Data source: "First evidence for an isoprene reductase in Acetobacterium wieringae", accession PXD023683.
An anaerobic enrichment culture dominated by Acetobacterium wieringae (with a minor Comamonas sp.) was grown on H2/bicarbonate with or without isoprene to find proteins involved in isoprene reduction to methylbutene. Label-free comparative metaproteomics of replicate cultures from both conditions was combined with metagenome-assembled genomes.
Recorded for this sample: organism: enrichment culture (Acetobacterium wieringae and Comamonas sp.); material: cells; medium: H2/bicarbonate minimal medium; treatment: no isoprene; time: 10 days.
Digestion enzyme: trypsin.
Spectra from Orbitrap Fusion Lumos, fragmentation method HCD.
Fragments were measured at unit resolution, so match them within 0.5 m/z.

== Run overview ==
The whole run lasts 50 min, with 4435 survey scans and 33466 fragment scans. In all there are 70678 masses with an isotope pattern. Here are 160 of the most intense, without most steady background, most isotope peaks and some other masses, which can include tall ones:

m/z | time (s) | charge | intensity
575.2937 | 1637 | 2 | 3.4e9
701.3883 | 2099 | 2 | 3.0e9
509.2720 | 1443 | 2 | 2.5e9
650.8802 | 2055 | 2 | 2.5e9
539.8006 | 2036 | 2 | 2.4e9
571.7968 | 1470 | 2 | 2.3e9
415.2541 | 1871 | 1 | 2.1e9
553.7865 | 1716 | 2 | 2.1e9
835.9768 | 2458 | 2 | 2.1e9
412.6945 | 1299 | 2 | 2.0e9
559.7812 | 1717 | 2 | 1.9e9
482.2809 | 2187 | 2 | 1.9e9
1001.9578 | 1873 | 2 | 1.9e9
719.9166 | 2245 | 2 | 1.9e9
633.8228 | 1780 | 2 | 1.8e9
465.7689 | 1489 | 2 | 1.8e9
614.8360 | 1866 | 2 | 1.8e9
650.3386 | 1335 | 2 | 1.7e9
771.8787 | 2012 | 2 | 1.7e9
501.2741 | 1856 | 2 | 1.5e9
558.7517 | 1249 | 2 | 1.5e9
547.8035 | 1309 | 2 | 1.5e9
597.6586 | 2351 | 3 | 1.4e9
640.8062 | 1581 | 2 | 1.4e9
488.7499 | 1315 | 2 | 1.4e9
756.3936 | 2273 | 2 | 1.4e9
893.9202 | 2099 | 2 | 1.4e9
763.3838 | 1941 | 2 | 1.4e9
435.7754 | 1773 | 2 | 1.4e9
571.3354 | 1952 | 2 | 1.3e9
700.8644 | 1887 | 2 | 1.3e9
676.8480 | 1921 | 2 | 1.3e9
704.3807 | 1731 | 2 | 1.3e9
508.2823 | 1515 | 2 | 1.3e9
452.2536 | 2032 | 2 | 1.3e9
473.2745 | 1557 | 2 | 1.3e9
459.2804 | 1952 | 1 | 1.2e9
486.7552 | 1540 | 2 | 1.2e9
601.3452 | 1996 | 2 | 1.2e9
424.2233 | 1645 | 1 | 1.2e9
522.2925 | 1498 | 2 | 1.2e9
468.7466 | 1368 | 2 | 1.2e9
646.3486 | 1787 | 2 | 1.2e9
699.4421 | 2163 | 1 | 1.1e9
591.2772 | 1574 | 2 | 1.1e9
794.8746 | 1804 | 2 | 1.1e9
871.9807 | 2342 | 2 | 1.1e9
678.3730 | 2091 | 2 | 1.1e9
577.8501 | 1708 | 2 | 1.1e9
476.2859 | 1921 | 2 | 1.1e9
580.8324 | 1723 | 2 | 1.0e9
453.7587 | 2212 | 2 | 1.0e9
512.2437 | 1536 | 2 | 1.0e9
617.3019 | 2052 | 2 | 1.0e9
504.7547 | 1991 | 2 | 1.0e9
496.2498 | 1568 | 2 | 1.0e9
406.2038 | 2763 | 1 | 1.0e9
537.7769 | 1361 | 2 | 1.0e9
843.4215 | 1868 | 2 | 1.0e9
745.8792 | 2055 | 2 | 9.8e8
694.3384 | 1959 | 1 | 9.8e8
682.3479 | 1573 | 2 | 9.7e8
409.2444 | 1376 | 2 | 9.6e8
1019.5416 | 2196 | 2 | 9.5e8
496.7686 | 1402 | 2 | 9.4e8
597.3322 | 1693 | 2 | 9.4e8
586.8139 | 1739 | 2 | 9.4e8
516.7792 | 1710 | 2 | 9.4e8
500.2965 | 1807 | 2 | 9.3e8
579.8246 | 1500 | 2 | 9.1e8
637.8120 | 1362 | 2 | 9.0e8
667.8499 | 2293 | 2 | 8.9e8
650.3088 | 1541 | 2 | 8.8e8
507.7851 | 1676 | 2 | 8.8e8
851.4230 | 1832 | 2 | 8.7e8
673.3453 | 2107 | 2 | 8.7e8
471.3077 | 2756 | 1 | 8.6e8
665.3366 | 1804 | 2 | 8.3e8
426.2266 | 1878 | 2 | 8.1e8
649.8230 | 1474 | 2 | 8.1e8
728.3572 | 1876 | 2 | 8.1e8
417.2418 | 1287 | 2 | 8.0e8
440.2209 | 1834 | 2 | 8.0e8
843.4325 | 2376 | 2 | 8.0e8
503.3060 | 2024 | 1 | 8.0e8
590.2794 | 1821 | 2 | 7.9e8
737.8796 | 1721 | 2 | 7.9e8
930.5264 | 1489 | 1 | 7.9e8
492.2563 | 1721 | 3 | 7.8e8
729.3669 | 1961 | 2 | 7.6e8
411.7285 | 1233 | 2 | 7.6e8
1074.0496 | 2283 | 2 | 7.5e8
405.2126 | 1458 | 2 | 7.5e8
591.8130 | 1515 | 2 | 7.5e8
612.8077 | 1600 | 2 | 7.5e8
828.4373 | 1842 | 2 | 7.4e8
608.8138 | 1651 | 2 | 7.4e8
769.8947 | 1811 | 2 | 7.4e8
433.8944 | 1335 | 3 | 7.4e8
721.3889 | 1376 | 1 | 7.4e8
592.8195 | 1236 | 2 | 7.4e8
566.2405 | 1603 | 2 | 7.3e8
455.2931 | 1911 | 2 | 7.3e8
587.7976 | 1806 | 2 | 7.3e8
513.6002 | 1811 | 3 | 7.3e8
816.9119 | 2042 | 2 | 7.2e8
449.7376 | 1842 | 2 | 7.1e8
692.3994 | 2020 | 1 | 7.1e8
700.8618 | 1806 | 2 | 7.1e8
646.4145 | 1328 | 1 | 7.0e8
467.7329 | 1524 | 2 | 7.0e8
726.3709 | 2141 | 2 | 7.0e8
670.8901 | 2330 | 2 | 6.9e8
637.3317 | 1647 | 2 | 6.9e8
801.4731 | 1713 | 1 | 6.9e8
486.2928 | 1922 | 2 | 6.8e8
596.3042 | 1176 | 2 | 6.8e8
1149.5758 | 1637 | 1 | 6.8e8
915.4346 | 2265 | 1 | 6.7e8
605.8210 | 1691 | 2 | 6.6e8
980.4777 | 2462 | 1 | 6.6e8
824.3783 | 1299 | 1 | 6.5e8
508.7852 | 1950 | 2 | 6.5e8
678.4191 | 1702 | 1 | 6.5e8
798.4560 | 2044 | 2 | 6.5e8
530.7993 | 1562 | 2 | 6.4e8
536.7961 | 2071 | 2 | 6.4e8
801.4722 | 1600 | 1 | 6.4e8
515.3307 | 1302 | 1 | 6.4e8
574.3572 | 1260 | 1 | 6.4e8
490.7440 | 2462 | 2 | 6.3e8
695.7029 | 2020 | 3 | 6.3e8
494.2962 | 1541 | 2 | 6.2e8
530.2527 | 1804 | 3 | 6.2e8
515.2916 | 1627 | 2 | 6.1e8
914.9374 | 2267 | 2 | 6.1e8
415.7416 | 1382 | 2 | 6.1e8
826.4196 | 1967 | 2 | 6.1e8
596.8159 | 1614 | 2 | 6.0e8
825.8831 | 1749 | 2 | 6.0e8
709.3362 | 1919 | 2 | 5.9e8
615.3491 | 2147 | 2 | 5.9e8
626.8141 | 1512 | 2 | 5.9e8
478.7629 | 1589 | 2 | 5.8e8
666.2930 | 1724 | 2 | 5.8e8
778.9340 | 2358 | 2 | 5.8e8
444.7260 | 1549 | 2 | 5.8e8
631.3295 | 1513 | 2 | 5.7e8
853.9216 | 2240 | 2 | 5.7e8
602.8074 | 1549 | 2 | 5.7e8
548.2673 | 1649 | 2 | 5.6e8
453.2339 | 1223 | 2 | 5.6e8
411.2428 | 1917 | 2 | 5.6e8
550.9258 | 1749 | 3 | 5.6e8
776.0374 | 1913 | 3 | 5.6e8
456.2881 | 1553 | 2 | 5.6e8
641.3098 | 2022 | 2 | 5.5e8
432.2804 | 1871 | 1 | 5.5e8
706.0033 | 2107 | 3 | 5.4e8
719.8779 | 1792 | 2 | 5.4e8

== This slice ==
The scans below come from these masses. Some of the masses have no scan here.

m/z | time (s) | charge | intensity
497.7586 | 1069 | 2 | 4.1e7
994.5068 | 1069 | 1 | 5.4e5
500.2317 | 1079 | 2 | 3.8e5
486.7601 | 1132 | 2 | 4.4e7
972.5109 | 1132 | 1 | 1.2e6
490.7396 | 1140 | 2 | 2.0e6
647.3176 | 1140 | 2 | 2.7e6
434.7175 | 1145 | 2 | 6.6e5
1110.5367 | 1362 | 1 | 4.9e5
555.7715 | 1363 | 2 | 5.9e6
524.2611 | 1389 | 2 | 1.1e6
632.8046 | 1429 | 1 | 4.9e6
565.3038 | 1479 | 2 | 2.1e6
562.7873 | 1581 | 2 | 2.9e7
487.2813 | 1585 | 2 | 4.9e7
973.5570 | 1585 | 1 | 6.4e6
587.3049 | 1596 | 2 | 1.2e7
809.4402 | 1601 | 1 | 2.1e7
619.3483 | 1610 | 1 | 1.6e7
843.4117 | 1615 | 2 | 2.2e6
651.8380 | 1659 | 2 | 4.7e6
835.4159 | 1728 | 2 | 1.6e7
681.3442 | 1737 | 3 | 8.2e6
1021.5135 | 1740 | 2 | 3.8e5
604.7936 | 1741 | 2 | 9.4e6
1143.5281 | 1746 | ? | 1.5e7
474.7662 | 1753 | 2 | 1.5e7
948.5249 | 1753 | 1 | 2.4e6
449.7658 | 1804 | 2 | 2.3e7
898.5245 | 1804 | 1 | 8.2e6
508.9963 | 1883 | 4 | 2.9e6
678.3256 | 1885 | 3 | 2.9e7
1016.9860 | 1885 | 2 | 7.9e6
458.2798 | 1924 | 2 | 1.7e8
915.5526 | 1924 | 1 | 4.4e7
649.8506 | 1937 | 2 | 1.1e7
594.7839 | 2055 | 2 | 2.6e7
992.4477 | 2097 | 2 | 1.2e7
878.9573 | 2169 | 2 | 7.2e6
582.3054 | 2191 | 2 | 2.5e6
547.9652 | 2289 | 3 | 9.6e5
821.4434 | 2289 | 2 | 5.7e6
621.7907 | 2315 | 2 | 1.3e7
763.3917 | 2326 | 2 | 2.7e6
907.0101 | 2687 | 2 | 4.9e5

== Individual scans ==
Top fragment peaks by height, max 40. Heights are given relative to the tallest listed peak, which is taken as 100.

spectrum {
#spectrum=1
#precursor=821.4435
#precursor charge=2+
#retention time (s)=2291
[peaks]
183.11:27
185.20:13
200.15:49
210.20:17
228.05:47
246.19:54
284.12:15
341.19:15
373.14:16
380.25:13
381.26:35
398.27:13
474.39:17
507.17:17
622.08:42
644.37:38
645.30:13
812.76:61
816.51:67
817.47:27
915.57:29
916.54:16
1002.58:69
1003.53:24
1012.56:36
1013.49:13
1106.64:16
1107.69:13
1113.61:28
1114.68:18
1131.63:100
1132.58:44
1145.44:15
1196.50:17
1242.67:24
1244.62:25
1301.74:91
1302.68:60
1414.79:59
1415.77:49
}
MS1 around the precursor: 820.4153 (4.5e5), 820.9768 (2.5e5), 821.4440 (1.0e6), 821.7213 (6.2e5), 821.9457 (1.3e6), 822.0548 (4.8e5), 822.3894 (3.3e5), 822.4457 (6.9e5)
Peptide: QVIGIESVGDAVLDAR
Conf.: 99%
Fragment annotation:
200.15  a2+
210.20  b2-H2O+
228.05  b2+
246.19  y2+
341.19  b3+
380.25  b4-H2O+
381.26  b4-NH3+
398.27  b4+
474.39  y4+
644.37  y6+
645.30  y6+ 13C
812.76  p-H2O++
816.51  y8+
817.47  y8+ 13C
915.57  y9+
916.54  y9+ 13C
1002.58  y10+
1003.53  y10+ 13C
1113.61  y11-H2O+
1114.68  y11-H2O+ 13C
1131.63  y11+
1132.58  y11+ 13C
1244.62  y12+
1301.74  y13+
1302.68  y13+ 13C
1414.79  y14+
1415.77  y14+ 13C

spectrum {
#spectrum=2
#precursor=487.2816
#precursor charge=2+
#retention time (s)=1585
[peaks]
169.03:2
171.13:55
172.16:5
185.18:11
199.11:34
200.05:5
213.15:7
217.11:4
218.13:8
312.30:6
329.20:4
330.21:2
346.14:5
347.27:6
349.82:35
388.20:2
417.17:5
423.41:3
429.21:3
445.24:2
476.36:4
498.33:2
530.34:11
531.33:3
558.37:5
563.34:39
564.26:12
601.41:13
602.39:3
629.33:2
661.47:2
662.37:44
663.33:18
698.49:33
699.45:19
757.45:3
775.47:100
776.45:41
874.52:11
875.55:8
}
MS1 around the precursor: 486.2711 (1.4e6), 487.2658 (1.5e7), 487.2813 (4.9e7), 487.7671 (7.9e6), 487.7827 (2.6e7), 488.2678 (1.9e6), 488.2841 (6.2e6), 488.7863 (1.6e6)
Peptide: VVIVSEEAK
Conf.: 99%
Fragment annotation:
171.13  a2+
199.11  b2+
218.13  y2+
312.30  b3+
329.20  y3-H2O+
347.27  y3+
476.36  y4+
498.33  b5+
563.34  y5+
564.26  y5+ 13C
662.37  y6+
663.33  y6+ 13C
757.45  y7-H2O+
775.47  y7+
776.45  y7+ 13C
874.52  y8+

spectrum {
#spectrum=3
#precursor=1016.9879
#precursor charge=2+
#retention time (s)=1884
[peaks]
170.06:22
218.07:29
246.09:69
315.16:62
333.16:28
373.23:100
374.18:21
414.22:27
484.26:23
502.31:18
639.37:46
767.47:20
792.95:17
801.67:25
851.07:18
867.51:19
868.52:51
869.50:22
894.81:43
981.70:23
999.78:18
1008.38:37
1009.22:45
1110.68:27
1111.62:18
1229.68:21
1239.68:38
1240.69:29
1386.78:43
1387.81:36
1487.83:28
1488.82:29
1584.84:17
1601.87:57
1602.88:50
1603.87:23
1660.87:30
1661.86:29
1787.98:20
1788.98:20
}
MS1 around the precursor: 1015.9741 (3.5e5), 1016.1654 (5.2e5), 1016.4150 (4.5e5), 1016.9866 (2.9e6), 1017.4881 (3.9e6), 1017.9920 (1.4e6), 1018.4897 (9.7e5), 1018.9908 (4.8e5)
Peptide: NMSVNTFEEITKHEPEK
Conf.: 99%
Fragment annotation:
218.07  a2+
246.09  b2+
315.16  b3-H2O+
333.16  b3+
373.23  y3+
374.18  y3+ 13C
414.22  b4-H2O+
484.26  y4-H2O+
502.31  y4+
639.37  y5+
767.47  y6+
801.67  y13++
851.07  y14++
868.52  y7+
869.50  y7+ 13C
894.81  y15++
981.70  y8+
1008.38  p-H2O++
1110.68  y9+
1111.62  y9+ 13C
1239.68  y10+
1240.69  y10+ 13C
1386.78  y11+
1387.81  y11+ 13C
1487.83  y12+
1488.82  y12+ 13C
1584.84  y13-NH3+
1601.87  y13+
1602.88  y13+ 13C
1660.87  b14+
1661.86  b14+ 13C
1787.98  y15+
1788.98  y15+ 13C

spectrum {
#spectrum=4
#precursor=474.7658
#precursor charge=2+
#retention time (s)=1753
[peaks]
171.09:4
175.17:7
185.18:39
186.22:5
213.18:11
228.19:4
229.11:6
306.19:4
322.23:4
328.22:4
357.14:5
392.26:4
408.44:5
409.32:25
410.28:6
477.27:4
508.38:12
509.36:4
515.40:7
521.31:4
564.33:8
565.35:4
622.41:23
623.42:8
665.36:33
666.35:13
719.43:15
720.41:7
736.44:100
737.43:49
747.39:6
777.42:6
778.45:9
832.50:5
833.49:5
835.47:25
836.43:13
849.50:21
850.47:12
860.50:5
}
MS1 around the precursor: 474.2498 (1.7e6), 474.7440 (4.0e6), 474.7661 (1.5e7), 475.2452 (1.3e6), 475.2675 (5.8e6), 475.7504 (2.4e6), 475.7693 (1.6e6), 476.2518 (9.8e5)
Peptide: VLNNVSFR
Conf.: 99%
Fragment annotation:
175.17  y1+
185.18  a2+
213.18  b2+
322.23  y2+
392.26  y3-NH3+
409.32  y3+
410.28  y3+ 13C
508.38  y4+
509.36  y4+ 13C
622.41  y5+
623.42  y5+ 13C
719.43  y6-NH3+
720.41  y6-NH3+ 13C
736.44  y6+
737.43  y6+ 13C
832.50  y7-NH3+
849.50  y7+
850.47  y7+ 13C

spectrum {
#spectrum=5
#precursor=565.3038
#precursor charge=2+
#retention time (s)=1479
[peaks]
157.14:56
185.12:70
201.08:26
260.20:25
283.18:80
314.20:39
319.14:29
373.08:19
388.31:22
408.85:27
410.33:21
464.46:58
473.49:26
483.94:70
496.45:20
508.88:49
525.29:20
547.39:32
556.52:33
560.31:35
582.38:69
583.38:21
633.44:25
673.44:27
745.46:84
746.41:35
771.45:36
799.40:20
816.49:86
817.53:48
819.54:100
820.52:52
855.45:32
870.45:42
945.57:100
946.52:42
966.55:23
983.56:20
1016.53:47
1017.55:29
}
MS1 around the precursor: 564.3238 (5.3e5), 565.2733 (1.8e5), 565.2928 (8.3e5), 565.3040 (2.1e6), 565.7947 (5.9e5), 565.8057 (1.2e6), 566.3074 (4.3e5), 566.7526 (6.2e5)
Peptide: LAEAYGHAGIK
Conf.: 99%
Fragment annotation:
157.14  a2+
185.12  b2+
260.20  y2+
314.20  b3+
388.31  y4+
408.85  y8++
473.49  y9++
508.88  y10++
525.29  y5+
556.52  p-H2O++
582.38  y6+
583.38  y6+ 13C
745.46  y7+
746.41  y7+ 13C
799.40  y8-NH3+
816.49  y8+
817.53  y8+ 13C
870.45  b9+
945.57  y9+
946.52  y9+ 13C
966.55  b10-NH3+
983.56  b10+
1016.53  y10+
1017.55  y10+ 13C

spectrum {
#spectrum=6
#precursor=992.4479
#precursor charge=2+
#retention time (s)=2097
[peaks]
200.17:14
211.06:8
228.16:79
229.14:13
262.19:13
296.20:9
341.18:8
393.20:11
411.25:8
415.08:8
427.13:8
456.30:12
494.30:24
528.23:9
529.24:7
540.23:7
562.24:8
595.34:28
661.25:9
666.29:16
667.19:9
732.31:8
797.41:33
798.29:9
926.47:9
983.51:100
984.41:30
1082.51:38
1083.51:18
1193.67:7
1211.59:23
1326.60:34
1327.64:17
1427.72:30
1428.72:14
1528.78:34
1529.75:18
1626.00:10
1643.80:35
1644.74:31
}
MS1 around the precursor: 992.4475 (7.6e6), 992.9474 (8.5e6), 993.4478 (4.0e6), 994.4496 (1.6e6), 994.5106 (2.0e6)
Peptide: LNIDTTDEVGEMATTMDK
Conf.: 99%
Fragment annotation:
200.17  a2+
211.06  b2-NH3+
228.16  b2+
262.19  y2+
341.18  b3+
393.20  y3+
456.30  b4+
494.30  y4+
540.23  b5-NH3+
595.34  y5+
666.29  y6+
667.19  y6+ 13C
797.41  y7+
798.29  y7+ 13C
926.47  y8+
1082.51  y10+
1083.51  y10+ 13C
1193.67  y11-H2O+
1211.59  y11+
1326.60  y12+
1327.64  y12+ 13C
1427.72  y13+
1428.72  y13+ 13C
1528.78  y14+
1529.75  y14+ 13C
1643.80  y15+
1644.74  y15+ 13C

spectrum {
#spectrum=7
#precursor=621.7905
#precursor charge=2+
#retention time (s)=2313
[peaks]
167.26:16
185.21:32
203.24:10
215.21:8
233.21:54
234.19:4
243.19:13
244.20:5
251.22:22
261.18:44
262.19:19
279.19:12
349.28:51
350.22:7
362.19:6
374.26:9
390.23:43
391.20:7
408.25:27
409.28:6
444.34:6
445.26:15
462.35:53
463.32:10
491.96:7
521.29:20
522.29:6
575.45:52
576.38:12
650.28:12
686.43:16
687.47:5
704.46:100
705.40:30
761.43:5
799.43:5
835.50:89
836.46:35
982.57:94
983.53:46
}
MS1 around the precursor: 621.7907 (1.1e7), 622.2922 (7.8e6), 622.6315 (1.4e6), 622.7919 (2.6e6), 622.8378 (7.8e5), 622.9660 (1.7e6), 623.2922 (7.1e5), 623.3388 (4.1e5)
Peptide: EMFMEILSDK
Conf.: 99%
Fragment annotation:
233.21  a2+
243.19  b2-H2O+
261.18  b2+
262.19  y2+
349.28  y3+
350.22  y3+ 13C
390.23  b3-H2O+
408.25  b3+
409.28  b3+ 13C
444.34  y4-H2O+
445.26  y4-NH3+
462.35  y4+
463.32  y4+ 13C
491.96  y8++
521.29  b4-H2O+
575.45  y5+
576.38  y5+ 13C
650.28  b5-H2O+
686.43  y6-H2O+
704.46  y6+
705.40  y6+ 13C
835.50  y7+
836.46  y7+ 13C
982.57  y8+
983.53  y8+ 13C

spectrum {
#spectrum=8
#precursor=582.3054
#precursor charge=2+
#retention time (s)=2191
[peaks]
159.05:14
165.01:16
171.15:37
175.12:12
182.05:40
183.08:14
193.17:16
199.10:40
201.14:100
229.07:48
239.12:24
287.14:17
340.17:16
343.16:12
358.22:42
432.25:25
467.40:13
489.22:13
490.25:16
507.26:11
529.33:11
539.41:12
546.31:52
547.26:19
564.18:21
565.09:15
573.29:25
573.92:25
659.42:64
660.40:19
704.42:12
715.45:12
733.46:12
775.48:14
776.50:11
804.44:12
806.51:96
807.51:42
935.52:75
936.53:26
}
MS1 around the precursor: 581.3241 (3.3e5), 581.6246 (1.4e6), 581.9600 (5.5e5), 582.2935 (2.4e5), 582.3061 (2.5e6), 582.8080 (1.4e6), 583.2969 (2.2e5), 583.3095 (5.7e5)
Peptide: DLEFLNSGIR
Conf.: 99%
Fragment annotation:
175.12  y1+
201.14  a2+
229.07  b2+
340.17  b3-H2O+
358.22  b3+
432.25  y4+
529.33  y5-NH3+
546.31  y5+
547.26  y5+ 13C
573.29  p-H2O++
659.42  y6+
660.40  y6+ 13C
704.42  a6+
715.45  b6-NH3+
806.51  y7+
807.51  y7+ 13C
935.52  y8+
936.53  y8+ 13C

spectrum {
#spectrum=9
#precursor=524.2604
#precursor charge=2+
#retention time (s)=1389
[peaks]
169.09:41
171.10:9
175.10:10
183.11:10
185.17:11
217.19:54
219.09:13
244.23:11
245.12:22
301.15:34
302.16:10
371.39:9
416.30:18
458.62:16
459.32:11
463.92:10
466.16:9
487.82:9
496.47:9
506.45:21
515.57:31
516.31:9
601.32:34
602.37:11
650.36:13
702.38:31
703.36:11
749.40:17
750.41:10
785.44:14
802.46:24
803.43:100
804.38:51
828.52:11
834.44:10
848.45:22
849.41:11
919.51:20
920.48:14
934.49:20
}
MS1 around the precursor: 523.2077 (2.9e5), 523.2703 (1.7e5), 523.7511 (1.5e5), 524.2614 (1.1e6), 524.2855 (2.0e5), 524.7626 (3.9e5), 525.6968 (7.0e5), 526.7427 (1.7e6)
Peptide: LMTTGQN(deam)GPK
Conf.: 95%
Fragment annotation:
217.19  a2+
244.23  y2+
245.12  b2+
301.15  y3+
416.30  y4+
515.57  p-H2O++
601.32  y6+
602.37  y6+ 13C
702.38  y7+
703.36  y7+ 13C
785.44  y8-H2O+
803.43  y8+
934.49  y9+

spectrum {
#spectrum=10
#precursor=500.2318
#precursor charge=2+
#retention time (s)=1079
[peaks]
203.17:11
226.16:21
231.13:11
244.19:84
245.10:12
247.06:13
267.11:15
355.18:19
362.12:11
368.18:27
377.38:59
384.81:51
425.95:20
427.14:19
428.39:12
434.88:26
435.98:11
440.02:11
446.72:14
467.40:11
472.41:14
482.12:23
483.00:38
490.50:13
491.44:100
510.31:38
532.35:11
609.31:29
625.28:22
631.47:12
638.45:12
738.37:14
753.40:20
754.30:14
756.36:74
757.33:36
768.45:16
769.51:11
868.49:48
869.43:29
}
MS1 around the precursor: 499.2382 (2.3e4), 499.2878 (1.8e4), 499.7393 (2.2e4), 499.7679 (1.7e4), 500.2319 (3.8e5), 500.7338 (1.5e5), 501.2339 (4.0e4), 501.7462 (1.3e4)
Peptide: MDDKHEPK
Conf.: 99%
Fragment annotation:
226.16  y2-H2O+
244.19  y2+
247.06  b2+
362.12  b3+
377.38  y6++
434.88  y7++
491.44  p-H2O++
510.31  y4+
609.31  b5-H2O+
638.45  y5+
738.37  b6-H2O+
753.40  y6+
756.36  b6+
757.33  b6+ 13C
868.49  y7+
869.43  y7+ 13C

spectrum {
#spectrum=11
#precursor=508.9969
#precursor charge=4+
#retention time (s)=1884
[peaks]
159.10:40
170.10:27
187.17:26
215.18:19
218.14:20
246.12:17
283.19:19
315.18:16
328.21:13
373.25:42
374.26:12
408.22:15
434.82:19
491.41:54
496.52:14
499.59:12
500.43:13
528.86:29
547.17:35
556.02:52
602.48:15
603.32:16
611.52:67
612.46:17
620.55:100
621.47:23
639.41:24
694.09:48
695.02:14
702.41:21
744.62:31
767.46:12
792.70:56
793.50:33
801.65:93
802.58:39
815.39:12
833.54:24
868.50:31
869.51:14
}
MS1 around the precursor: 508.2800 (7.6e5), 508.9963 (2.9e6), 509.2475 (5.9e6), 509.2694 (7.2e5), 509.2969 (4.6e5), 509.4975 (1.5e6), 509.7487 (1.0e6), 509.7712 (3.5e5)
Same neutral mass as scan 3, in a different charge state and at about the same time. The peaks in common include scan 3's b2+, y3+, y5+, y6+, y7+ and y13++.
Peptide: NMSVNTFEEITKHEPEK
Conf.: 99%
Fragment annotation:
187.17  y3++
218.14  a2+
246.12  b2+
315.18  b3-H2O+
328.21  y8+++
373.25  y3+
374.26  y3+ 13C
434.82  y7++
491.41  y8++
556.02  y9++
620.55  y10++
639.41  y5+
694.09  y11++
744.62  y12++
767.46  y6+
801.65  y13++
868.50  y7+
869.51  y7+ 13C

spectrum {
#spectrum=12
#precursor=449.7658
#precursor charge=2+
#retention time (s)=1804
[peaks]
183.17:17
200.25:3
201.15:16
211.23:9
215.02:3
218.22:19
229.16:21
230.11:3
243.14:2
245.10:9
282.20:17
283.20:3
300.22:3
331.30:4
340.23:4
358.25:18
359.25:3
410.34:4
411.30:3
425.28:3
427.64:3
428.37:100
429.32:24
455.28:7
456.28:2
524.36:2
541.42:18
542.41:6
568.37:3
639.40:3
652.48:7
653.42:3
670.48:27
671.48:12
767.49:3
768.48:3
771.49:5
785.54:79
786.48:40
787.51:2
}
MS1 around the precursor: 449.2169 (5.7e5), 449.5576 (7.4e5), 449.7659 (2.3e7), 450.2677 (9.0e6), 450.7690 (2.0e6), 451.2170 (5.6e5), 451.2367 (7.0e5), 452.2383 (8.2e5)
Peptide: IDEIPIAK
Conf.: 99%
Fragment annotation:
200.25  y2-H2O+
201.15  a2+ or y2-NH3+
211.23  b2-H2O+
218.22  y2+
229.16  b2+
331.30  y3+
340.23  b3-H2O+
358.25  b3+
359.25  b3+ 13C
410.34  y4-H2O+
428.37  y4+
429.32  y4+ 13C
524.36  y5-NH3+
541.42  y5+
542.41  y5+ 13C
568.37  b5+
652.48  y6-H2O+
670.48  y6+
671.48  y6+ 13C
767.49  y7-H2O+
785.54  y7+
786.48  y7+ 13C

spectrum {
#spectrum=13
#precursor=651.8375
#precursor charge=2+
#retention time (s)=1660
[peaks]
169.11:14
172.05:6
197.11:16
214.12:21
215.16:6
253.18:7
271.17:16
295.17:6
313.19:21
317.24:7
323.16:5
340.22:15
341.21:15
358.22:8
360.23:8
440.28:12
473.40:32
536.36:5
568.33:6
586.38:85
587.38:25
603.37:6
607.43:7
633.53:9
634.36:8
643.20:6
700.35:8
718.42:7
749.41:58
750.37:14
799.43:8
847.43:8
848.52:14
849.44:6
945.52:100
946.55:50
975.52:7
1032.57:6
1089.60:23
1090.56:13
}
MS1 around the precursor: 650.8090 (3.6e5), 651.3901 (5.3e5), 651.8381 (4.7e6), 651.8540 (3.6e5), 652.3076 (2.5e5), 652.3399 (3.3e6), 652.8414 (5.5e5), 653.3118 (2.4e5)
Peptide: VNGSPVYPGDAVK
Conf.: 99%
Fragment annotation:
197.11  b2-NH3+
214.12  b2+
253.18  b3-H2O+
271.17  b3+
317.24  y3+
340.22  b4-H2O+
341.21  b4-NH3+
358.22  b4+
473.40  y9++
536.36  b6-H2O+
568.33  y6-H2O+
586.38  y6+
587.38  y6+ 13C
700.35  b7-NH3+
749.41  y7+
750.37  y7+ 13C
848.52  y8+
849.44  y8+ 13C
945.52  y9+
946.55  y9+ 13C
1032.57  y10+
1089.60  y11+
1090.56  y11+ 13C

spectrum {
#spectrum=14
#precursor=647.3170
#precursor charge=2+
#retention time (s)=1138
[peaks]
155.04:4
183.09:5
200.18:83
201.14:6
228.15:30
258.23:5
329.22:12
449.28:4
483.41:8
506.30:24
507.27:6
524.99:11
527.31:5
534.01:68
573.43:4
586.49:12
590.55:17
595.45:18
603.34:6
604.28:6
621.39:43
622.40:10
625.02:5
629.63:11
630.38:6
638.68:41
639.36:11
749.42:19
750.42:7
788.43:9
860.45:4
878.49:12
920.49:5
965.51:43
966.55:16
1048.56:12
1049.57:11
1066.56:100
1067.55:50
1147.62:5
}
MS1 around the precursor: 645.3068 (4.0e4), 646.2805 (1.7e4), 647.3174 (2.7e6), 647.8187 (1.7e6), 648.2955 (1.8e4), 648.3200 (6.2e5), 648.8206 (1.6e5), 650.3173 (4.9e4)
Peptide: NITSEKN(deam)GSSQK
Conf.: 98%
Fragment annotation:
200.18  a2+
228.15  b2+
258.23  y2-NH3+
329.22  b3+
449.28  y4+
483.41  y9++
506.30  y5+
507.27  y5+ 13C
524.99  y10-H2O++
527.31  b5-H2O+
534.01  y10++
590.55  y11++
603.34  y6-H2O+
604.28  y6-NH3+
621.39  y6+
622.40  y6+ 13C
638.68  p-H2O++
749.42  y7+
750.42  y7+ 13C
788.43  b7+
860.45  y8-H2O+
878.49  y8+
965.51  y9+
966.55  y9+ 13C
1048.56  y10-H2O+
1066.56  y10+
1067.55  y10+ 13C
1147.62  b11+

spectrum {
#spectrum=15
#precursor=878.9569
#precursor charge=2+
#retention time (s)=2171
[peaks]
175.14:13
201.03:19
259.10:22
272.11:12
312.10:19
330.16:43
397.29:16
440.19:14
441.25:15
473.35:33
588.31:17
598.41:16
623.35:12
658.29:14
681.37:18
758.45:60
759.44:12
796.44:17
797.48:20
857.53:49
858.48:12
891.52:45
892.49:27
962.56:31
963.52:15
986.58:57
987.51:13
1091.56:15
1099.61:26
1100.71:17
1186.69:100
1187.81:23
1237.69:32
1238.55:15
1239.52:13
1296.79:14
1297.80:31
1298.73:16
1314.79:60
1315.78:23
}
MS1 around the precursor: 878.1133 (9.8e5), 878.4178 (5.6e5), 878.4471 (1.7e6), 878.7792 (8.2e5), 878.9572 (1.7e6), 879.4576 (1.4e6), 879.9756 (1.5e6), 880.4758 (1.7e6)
Peptide: EEAIQSLEVGIDVAQR
Conf.: 99%
Fragment annotation:
175.14  y1+
259.10  b2+
312.10  b3-H2O+
330.16  b3+
473.35  y4+
588.31  y5+
658.29  b6+
758.45  y7+
759.44  y7+ 13C
857.53  y8+
858.48  y8+ 13C
986.58  y9+
987.51  y9+ 13C
1099.61  y10+
1100.71  y10+ 13C
1186.69  y11+
1187.81  y11+ 13C
1296.79  y12-H2O+
1314.79  y12+
1315.78  y12+ 13C

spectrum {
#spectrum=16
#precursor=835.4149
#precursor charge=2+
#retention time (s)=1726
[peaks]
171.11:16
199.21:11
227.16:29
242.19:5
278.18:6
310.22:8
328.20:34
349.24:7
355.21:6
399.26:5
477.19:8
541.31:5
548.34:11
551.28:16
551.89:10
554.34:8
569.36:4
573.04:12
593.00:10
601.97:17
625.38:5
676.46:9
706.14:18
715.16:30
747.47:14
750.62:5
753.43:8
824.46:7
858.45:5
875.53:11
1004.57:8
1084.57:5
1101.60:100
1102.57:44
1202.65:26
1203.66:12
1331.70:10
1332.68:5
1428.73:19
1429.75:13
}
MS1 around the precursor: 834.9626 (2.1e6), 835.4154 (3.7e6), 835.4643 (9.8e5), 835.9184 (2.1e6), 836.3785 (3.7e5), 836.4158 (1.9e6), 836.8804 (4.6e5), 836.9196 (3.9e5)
Peptide: GLAPETPEQAQAQAMK
Conf.: 99%
Fragment annotation:
171.11  b2+
242.19  b3+
278.18  y2+
349.24  y3+
477.19  y4+
541.31  a6+
548.34  y5+
551.28  b6-H2O+ or y10++
569.36  b6+
593.00  y11-H2O++
601.97  y11++
676.46  y6+
706.14  y13-H2O++
715.16  y13++
747.47  y7+
750.62  y14++
858.45  y8-NH3+
875.53  y8+
1004.57  y9+
1084.57  y10-NH3+
1101.60  y10+
1102.57  y10+ 13C
1202.65  y11+
1203.66  y11+ 13C
1331.70  y12+
1332.68  y12+ 13C
1428.73  y13+
1429.75  y13+ 13C

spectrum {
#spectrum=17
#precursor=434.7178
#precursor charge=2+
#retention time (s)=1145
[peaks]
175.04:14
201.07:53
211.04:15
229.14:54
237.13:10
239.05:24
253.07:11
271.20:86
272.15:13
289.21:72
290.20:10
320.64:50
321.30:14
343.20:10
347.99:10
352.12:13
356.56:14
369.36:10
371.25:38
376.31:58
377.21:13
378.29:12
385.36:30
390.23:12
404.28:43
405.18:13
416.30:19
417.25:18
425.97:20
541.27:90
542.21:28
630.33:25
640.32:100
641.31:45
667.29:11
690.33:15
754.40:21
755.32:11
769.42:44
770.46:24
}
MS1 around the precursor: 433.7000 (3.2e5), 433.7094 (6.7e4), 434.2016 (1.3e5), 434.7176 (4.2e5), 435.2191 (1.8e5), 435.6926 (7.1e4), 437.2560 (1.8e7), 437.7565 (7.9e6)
Peptide: VEVHDNR
Conf.: 99%
Fragment annotation:
175.04  y1+
201.07  a2+
211.04  b2-H2O+
229.14  b2+
271.20  y2-H2O+ or y4++
289.21  y2+
320.64  y5++
385.36  y6++
404.28  y3+
405.18  y3+ 13C
425.97  p-H2O++
541.27  y4+
542.21  y4+ 13C
640.32  y5+
641.31  y5+ 13C
769.42  y6+
770.46  y6+ 13C

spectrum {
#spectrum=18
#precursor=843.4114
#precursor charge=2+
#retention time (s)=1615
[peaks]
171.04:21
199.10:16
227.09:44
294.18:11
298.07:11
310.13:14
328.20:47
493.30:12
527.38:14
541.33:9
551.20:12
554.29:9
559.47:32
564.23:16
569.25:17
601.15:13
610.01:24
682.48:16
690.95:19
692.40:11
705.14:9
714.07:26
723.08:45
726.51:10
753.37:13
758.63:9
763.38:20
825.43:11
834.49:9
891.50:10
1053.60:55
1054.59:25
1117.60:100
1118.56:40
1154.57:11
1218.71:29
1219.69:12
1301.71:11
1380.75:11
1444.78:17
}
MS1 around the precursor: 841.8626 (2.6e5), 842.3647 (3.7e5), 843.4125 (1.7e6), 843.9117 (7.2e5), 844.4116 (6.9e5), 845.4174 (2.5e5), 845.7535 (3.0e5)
Compared with scan 16, this peptide measures about 15.99 Da heavier. The peaks in common include that scan's b2+ and b6+. Moved by the same mass: that scan's y2+ to 294.18, y4+ to 493.30, y5+ to 564.23, y6+ to 692.40, y7+ to 763.38.
Peptide: GLAPETPEQAQAQAM(ox)K
Conf.: 99%
Fragment annotation:
171.04  b2+
294.18  y2+
493.30  y4+
541.33  a6+
551.20  b6-H2O+
559.47  y10++
564.23  y5+
569.25  b6+
610.01  y11++
692.40  y6+
714.07  y13-H2O++
723.08  y13++
758.63  y14++
763.38  y7+
834.49  p-H2O++
891.50  y8+
1117.60  y10+
1118.56  y10+ 13C
1218.71  y11+
1219.69  y11+ 13C
1444.78  y13+

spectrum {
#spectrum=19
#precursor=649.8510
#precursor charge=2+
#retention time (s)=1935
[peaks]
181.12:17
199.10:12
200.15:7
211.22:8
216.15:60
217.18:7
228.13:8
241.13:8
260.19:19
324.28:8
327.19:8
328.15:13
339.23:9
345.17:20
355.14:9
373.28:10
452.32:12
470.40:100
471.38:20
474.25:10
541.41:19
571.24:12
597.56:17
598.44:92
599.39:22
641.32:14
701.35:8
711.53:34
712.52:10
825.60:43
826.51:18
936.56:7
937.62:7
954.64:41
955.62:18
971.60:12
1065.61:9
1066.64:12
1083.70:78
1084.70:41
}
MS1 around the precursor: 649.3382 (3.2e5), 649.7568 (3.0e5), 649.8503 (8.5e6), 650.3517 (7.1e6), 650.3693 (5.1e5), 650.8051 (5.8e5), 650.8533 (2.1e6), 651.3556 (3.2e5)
Peptide: SQEENLGAPLLK
Conf.: 99%
Fragment annotation:
199.10  b2-NH3+
216.15  b2+
260.19  y2+
327.19  b3-H2O+
328.15  b3-NH3+
345.17  b3+
373.28  y3+
452.32  y4-H2O+
470.40  y4+
471.38  y4+ 13C
474.25  b4+
541.41  y5+
571.24  b5-NH3+
597.56  y11-H2O++
598.44  y6+
599.39  y6+ 13C
701.35  b6+
711.53  y7+
712.52  y7+ 13C
825.60  y8+
826.51  y8+ 13C
936.56  y9-H2O+
937.62  y9-NH3+
954.64  y9+
955.62  y9+ 13C
1065.61  y10-H2O+
1066.64  y10-NH3+
1083.70  y10+
1084.70  y10+ 13C

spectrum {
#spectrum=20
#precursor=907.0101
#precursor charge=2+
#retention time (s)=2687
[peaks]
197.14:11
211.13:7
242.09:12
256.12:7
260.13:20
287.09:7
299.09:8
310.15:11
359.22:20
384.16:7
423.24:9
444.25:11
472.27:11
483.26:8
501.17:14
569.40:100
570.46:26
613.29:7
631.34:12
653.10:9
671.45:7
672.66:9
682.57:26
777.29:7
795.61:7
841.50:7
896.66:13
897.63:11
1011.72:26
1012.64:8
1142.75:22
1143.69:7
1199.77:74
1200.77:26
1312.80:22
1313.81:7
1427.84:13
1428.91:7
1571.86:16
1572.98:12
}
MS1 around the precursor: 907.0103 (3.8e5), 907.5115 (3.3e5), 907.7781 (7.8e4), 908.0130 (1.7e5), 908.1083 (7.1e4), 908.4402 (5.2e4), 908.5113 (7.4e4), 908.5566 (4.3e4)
Peptide: AAVGSDLGMDTLLPLVLK
Conf.: 99%
Fragment annotation:
242.09  b3+
260.13  y2+
299.09  b4+
359.22  y3+
472.27  y4+
483.26  b6-H2O+
501.17  b6+
569.40  y5+
570.46  y5+ 13C
671.45  b8+
682.57  y6+
795.61  y7+
896.66  y8+
1011.72  y9+
1012.64  y9+ 13C
1142.75  y10+
1143.69  y10+ 13C
1199.77  y11+
1200.77  y11+ 13C
1312.80  y12+
1313.81  y12+ 13C
1427.84  y13+
1428.91  y13+ 13C
1571.86  y15+
1572.98  y15+ 13C

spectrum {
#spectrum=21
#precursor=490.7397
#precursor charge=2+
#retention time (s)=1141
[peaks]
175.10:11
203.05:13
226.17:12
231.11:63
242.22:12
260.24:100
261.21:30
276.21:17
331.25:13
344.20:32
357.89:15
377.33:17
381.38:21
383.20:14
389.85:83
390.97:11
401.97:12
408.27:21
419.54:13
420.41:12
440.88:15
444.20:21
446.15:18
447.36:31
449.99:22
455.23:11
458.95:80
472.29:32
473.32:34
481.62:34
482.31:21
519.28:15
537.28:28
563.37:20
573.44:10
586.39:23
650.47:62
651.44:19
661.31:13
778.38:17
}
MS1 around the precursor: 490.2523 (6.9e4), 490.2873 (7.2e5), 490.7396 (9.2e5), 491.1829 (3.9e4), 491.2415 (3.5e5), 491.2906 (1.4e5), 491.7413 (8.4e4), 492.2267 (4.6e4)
Peptide: SDKLEM(ox)NK
Conf.: 99%
Fragment annotation:
175.10  a2+
203.05  b2+
331.25  b3+
389.85  y6++
408.27  y3+
444.20  b4+
447.36  y7++
481.62  p-H2O++
519.28  y4-H2O+
537.28  y4+
573.44  b5+
650.47  y5+
651.44  y5+ 13C
778.38  y6+

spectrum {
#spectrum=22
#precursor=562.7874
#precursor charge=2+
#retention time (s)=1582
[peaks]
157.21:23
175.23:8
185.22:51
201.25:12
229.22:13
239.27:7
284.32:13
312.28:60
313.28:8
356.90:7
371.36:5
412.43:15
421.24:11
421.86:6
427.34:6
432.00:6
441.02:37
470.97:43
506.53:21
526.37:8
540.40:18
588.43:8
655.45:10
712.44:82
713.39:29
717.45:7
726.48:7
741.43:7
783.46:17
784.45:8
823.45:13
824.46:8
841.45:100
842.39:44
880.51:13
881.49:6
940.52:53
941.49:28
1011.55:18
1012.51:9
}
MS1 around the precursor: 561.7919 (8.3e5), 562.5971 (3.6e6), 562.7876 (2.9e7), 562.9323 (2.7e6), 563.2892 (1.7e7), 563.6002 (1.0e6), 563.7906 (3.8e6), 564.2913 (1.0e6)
Peptide: LAVEGDLDHR
Conf.: 65%
Competing matches: IAVEGDLDHR - 30%
Mass alone cannot separate the I and L versions.
Fragment annotation (best match):
157.21  a2+ or y1-H2O+
175.23  y1+
185.22  b2+
284.32  b3+
312.28  y2+
356.90  y6++
412.43  y7-H2O++
421.24  y7++
427.34  y3+
470.97  y8++
506.53  y9++
540.40  y4+
655.45  y5+
712.44  y6+
713.39  y6+ 13C
823.45  y7-H2O+
841.45  y7+
842.39  y7+ 13C
940.52  y8+
941.49  y8+ 13C
1011.55  y9+
1012.51  y9+ 13C

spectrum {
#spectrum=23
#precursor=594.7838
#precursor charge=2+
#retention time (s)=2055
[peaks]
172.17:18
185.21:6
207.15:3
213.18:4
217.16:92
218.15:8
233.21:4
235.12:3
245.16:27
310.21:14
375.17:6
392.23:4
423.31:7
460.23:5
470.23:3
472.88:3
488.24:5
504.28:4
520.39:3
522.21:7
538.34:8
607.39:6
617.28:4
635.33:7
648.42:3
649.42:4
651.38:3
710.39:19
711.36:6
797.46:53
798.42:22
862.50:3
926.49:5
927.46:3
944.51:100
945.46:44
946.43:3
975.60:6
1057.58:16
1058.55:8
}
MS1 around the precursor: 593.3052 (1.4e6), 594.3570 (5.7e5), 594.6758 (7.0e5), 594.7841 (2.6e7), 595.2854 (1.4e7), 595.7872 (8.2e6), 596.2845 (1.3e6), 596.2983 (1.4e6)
Peptide: MLFSGDDIYK
Conf.: 99%
Fragment annotation:
217.16  a2+
245.16  b2+
310.21  y2+
375.17  b3-NH3+
392.23  b3+
423.31  y3+
472.88  y8++
538.34  y4+
635.33  y5-H2O+
651.38  b6+
710.39  y6+
711.36  y6+ 13C
797.46  y7+
798.42  y7+ 13C
926.49  y8-H2O+
944.51  y8+
945.46  y8+ 13C
1057.58  y9+
1058.55  y9+ 13C

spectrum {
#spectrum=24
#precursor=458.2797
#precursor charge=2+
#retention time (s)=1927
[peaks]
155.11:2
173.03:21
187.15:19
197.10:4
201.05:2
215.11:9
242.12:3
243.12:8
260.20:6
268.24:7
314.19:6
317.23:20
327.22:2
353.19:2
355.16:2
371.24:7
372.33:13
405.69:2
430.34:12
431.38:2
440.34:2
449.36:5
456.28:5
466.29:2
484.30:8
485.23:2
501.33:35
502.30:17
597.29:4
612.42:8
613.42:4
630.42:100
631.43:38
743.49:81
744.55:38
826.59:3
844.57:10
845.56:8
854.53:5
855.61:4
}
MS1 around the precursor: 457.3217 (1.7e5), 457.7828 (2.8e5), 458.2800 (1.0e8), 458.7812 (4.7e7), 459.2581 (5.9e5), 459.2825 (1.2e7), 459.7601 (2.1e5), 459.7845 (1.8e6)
Peptide: ATIEALGLK
Conf.: 99%
Fragment annotation:
155.11  b2-H2O+
173.03  b2+
242.12  y2-H2O+
243.12  y2-NH3+
260.20  y2+
268.24  b3-H2O+
317.23  y3+
372.33  y7++
430.34  y4+
431.38  y4+ 13C
449.36  p-H2O++
484.30  y5-NH3+
485.23  y5-NH3+ 13C
501.33  y5+
612.42  y6-H2O+
630.42  y6+
631.43  y6+ 13C
743.49  y7+
744.55  y7+ 13C
826.59  y8-H2O+
844.57  y8+

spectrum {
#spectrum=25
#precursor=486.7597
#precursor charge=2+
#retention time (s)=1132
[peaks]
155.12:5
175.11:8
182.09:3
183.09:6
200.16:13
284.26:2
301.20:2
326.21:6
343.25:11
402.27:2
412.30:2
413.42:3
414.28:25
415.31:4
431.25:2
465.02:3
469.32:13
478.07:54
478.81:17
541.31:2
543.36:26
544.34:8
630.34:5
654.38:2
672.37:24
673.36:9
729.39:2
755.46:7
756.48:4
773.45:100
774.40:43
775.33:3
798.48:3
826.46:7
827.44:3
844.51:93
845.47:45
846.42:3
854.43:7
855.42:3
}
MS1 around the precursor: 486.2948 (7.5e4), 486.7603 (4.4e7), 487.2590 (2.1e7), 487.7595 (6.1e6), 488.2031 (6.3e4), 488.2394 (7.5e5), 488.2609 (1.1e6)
Peptide: KATEEAPAR
Conf.: 99%
Fragment annotation:
175.11  y1+
182.09  b2-H2O+
183.09  b2-NH3+
200.16  b2+
284.26  b3-NH3+
301.20  b3+
326.21  y3-NH3+
343.25  y3+
402.27  a4+
412.30  b4-H2O+
414.28  y4+
415.31  y4+ 13C
478.07  p-H2O++
541.31  b5-H2O+
543.36  y5+
544.34  y5+ 13C
630.34  b6+
654.38  y6-H2O+
672.37  y6+
673.36  y6+ 13C
755.46  y7-H2O+
773.45  y7+
774.40  y7+ 13C
798.48  b8+
826.46  y8-H2O+
844.51  y8+
845.47  y8+ 13C

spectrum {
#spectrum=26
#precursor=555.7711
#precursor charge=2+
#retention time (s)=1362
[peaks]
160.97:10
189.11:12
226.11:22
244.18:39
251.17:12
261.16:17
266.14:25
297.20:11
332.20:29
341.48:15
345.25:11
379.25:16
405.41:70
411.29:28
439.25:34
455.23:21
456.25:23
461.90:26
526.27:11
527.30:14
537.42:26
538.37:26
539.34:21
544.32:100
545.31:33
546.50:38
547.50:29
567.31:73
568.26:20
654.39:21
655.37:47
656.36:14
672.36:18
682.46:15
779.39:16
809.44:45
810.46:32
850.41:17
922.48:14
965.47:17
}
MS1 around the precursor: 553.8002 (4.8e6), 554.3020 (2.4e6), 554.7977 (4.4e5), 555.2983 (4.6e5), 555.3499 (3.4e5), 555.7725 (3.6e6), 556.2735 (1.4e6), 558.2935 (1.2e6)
Peptide: GMLHQPDANK
Conf.: 99%
Fragment annotation:
160.97  a2+
189.11  b2+
244.18  y2-NH3+
261.16  y2+
332.20  y3+
405.41  y7++
411.29  a4+
439.25  b4+
461.90  y8++
526.27  y5-H2O+
527.30  y5-NH3+ or y9++
544.32  y5+
545.31  y5+ 13C
546.50  p-H2O++
567.31  b5+
568.26  b5+ 13C
654.39  y6-H2O+
655.37  y6-NH3+
656.36  y6-NH3+ 13C
672.36  y6+
779.39  b7+
809.44  y7+
850.41  b8+
922.48  y8+

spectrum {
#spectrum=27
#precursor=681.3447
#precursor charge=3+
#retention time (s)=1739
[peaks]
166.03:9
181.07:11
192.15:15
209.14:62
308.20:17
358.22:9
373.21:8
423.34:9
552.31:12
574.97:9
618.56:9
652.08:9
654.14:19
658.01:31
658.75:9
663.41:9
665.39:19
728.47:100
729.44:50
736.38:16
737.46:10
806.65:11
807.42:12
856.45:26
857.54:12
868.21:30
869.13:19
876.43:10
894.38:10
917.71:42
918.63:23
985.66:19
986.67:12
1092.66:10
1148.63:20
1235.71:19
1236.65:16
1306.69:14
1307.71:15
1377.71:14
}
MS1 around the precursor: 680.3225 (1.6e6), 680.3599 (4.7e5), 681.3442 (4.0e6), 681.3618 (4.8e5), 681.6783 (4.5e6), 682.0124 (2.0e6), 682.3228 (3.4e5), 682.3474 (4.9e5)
Peptide: AHVDELAASYEKPEEVVR
Conf.: 99%
Fragment annotation:
181.07  a2+
192.15  b2-NH3+
209.14  b2+
308.20  b3+
373.21  y3+
423.34  b4+
552.31  b5+
574.97  y9++
618.56  y10++
654.14  y11++
658.01  b12++
665.39  b6+
728.47  y6+
729.44  y6+ 13C
736.38  b7+
737.46  b7+ 13C
807.42  b8+
856.45  y7+
857.54  y7+ 13C
868.21  y15++
894.38  b9+
917.71  y16++
985.66  y8+
986.67  y8+ 13C
1148.63  y9+
1235.71  y10+
1236.65  y10+ 13C
1306.69  y11+
1307.71  y11+ 13C
1377.71  y12+

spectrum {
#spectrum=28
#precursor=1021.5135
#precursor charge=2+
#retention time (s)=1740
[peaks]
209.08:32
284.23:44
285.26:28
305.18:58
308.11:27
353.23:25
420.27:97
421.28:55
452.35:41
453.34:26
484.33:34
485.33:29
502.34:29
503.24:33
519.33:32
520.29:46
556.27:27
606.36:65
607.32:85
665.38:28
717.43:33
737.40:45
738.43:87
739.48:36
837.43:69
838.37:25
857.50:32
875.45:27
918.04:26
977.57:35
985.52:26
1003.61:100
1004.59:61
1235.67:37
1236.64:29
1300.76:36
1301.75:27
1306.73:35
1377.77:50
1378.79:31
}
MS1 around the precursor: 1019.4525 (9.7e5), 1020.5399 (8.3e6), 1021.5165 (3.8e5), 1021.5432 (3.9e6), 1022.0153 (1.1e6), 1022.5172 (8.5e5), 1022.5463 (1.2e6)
Same neutral mass as scan 27, at another charge and at about the same time. The peaks in common include scan 27's b2+, b3+, b6+, y8+, y10+, y11+ and y12+.
Peptide: AHVDELAASYEKPEEVVR
Conf.: 90%
Fragment annotation:
209.08  b2+
308.11  b3+
502.34  y4+
665.38  b6+
985.52  y8+
1235.67  y10+
1236.64  y10+ 13C
1306.73  y11+
1377.77  y12+
1378.79  y12+ 13C

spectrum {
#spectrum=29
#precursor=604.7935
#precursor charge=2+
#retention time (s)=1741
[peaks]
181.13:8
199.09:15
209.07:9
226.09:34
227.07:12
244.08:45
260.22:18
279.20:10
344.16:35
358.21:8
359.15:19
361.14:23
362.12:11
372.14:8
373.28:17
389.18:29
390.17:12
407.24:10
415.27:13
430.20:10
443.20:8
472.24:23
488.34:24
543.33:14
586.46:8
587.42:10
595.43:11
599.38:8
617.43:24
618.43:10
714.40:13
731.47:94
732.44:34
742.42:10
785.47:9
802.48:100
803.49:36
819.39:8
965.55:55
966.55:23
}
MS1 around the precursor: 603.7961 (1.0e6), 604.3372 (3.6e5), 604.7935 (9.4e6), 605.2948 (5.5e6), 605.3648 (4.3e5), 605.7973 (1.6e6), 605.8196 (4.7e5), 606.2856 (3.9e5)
Peptide: ENYANEDLIK
Conf.: 99%
Fragment annotation:
226.09  b2-H2O+
244.08  b2+
260.22  y2+
373.28  y3+
389.18  b3-H2O+
407.24  b3+
488.34  y4+
599.38  y5-H2O+
617.43  y5+
618.43  y5+ 13C
714.40  y6-NH3+
731.47  y6+
732.44  y6+ 13C
785.47  y7-NH3+
802.48  y7+
803.49  y7+ 13C
819.39  b7-NH3+
965.55  y8+
966.55  y8+ 13C

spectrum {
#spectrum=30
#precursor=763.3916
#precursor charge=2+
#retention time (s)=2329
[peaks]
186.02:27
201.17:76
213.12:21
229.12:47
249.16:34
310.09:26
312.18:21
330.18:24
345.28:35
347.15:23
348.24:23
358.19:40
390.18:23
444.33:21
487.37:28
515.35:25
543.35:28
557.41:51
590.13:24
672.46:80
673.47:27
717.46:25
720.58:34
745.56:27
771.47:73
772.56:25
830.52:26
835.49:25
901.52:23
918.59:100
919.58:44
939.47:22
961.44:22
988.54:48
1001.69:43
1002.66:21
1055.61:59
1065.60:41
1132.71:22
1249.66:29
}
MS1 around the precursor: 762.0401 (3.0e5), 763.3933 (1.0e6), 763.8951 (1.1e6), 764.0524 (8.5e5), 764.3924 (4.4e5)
Peptide: ISEMM(ox)FVEVVAVR
Conf.: 95%
Fragment annotation:
201.17  b2+
312.18  b3-H2O+
330.18  b3+
345.28  y3+
444.33  y4+
543.35  y5+
590.13  b5-H2O+ or y10-H2O++
672.46  y6+
673.47  y6+ 13C
771.47  y7+
772.56  y7+ 13C
901.52  y8-NH3+
918.59  y8+
919.58  y8+ 13C
1065.60  y9+

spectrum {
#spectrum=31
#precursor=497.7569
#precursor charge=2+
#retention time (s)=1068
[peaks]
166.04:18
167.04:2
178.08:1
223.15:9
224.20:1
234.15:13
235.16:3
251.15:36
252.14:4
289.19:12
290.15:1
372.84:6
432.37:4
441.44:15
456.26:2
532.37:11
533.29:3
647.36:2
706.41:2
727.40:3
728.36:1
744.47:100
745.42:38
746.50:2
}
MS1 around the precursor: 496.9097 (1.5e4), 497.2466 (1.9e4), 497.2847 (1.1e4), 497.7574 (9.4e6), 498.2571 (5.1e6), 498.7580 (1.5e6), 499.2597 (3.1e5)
Peptide: IHPDKDNR
Conf.: 99%
Fragment annotation:
223.15  a2+
234.15  b2-NH3+
251.15  b2+
289.19  y2+
372.84  y6++
432.37  y7-H2O++
441.44  y7++
532.37  y4+
533.29  y4+ 13C
647.36  y5+
706.41  b6+
727.40  y6-NH3+
728.36  y6-NH3+ 13C
744.47  y6+
745.42  y6+ 13C

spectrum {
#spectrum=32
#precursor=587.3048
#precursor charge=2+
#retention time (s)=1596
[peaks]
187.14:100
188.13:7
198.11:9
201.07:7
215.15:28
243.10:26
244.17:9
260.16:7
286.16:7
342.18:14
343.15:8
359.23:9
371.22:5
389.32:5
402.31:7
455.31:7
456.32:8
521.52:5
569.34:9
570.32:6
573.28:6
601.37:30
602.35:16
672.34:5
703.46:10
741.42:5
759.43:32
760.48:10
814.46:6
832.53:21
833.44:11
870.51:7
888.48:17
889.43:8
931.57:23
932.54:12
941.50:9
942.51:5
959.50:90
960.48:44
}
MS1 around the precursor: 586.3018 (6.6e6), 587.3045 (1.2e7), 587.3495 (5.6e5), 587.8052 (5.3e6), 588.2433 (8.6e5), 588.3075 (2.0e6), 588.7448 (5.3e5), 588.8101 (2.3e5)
Peptide: TIAEGTPDEIK
Conf.: 99%
Fragment annotation:
187.14  a2+
198.11  b2-NH3+
215.15  b2+
260.16  y2+
286.16  b3+
389.32  y3+
573.28  b6+
601.37  y5+
602.35  y5+ 13C
741.42  y7-H2O+
759.43  y7+
760.48  y7+ 13C
870.51  y8-H2O+
888.48  y8+
889.43  y8+ 13C
941.50  y9-H2O+
959.50  y9+
960.48  y9+ 13C

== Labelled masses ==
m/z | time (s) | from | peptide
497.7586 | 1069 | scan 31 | IHPDKDNR
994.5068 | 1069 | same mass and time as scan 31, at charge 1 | IHPDKDNR
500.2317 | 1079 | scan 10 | MDDKHEPK
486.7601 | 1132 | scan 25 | KATEEAPAR
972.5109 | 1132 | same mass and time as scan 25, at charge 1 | KATEEAPAR
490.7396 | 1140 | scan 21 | SDKLEM(ox)NK
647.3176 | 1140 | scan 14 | NITSEKN(deam)GSSQK
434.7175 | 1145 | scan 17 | VEVHDNR
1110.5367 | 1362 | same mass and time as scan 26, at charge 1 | GMLHQPDANK
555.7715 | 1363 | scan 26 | GMLHQPDANK
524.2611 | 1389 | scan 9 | LMTTGQN(deam)GPK
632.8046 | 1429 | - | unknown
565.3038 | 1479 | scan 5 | LAEAYGHAGIK
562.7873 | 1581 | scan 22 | LAVEGDLDHR (I or L uncertain)
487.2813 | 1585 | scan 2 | VVIVSEEAK
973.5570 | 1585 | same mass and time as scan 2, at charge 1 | VVIVSEEAK
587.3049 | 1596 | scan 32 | TIAEGTPDEIK
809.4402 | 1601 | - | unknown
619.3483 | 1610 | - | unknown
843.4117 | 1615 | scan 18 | GLAPETPEQAQAQAM(ox)K
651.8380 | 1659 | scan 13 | VNGSPVYPGDAVK
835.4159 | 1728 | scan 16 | GLAPETPEQAQAQAMK
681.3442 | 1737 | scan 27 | AHVDELAASYEKPEEVVR
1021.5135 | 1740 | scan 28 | AHVDELAASYEKPEEVVR
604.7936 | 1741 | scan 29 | ENYANEDLIK
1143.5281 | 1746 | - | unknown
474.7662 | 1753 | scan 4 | VLNNVSFR
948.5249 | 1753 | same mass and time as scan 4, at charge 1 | VLNNVSFR
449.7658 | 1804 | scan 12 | IDEIPIAK
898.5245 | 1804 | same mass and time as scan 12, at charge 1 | IDEIPIAK
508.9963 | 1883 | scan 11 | NMSVNTFEEITKHEPEK
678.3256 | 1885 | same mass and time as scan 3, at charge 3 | NMSVNTFEEITKHEPEK
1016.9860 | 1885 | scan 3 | NMSVNTFEEITKHEPEK
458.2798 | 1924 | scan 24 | ATIEALGLK
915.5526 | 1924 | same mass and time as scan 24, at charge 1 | ATIEALGLK
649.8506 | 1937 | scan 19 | SQEENLGAPLLK
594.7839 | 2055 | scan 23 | MLFSGDDIYK
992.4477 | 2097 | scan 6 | LNIDTTDEVGEMATTMDK
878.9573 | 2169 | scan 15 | EEAIQSLEVGIDVAQR
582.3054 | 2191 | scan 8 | DLEFLNSGIR
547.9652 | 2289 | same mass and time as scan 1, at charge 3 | QVIGIESVGDAVLDAR
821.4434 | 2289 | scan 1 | QVIGIESVGDAVLDAR
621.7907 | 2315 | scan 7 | EMFMEILSDK
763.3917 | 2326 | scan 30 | ISEMM(ox)FVEVVAVR
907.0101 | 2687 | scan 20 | AAVGSDLGMDTLLPLVLK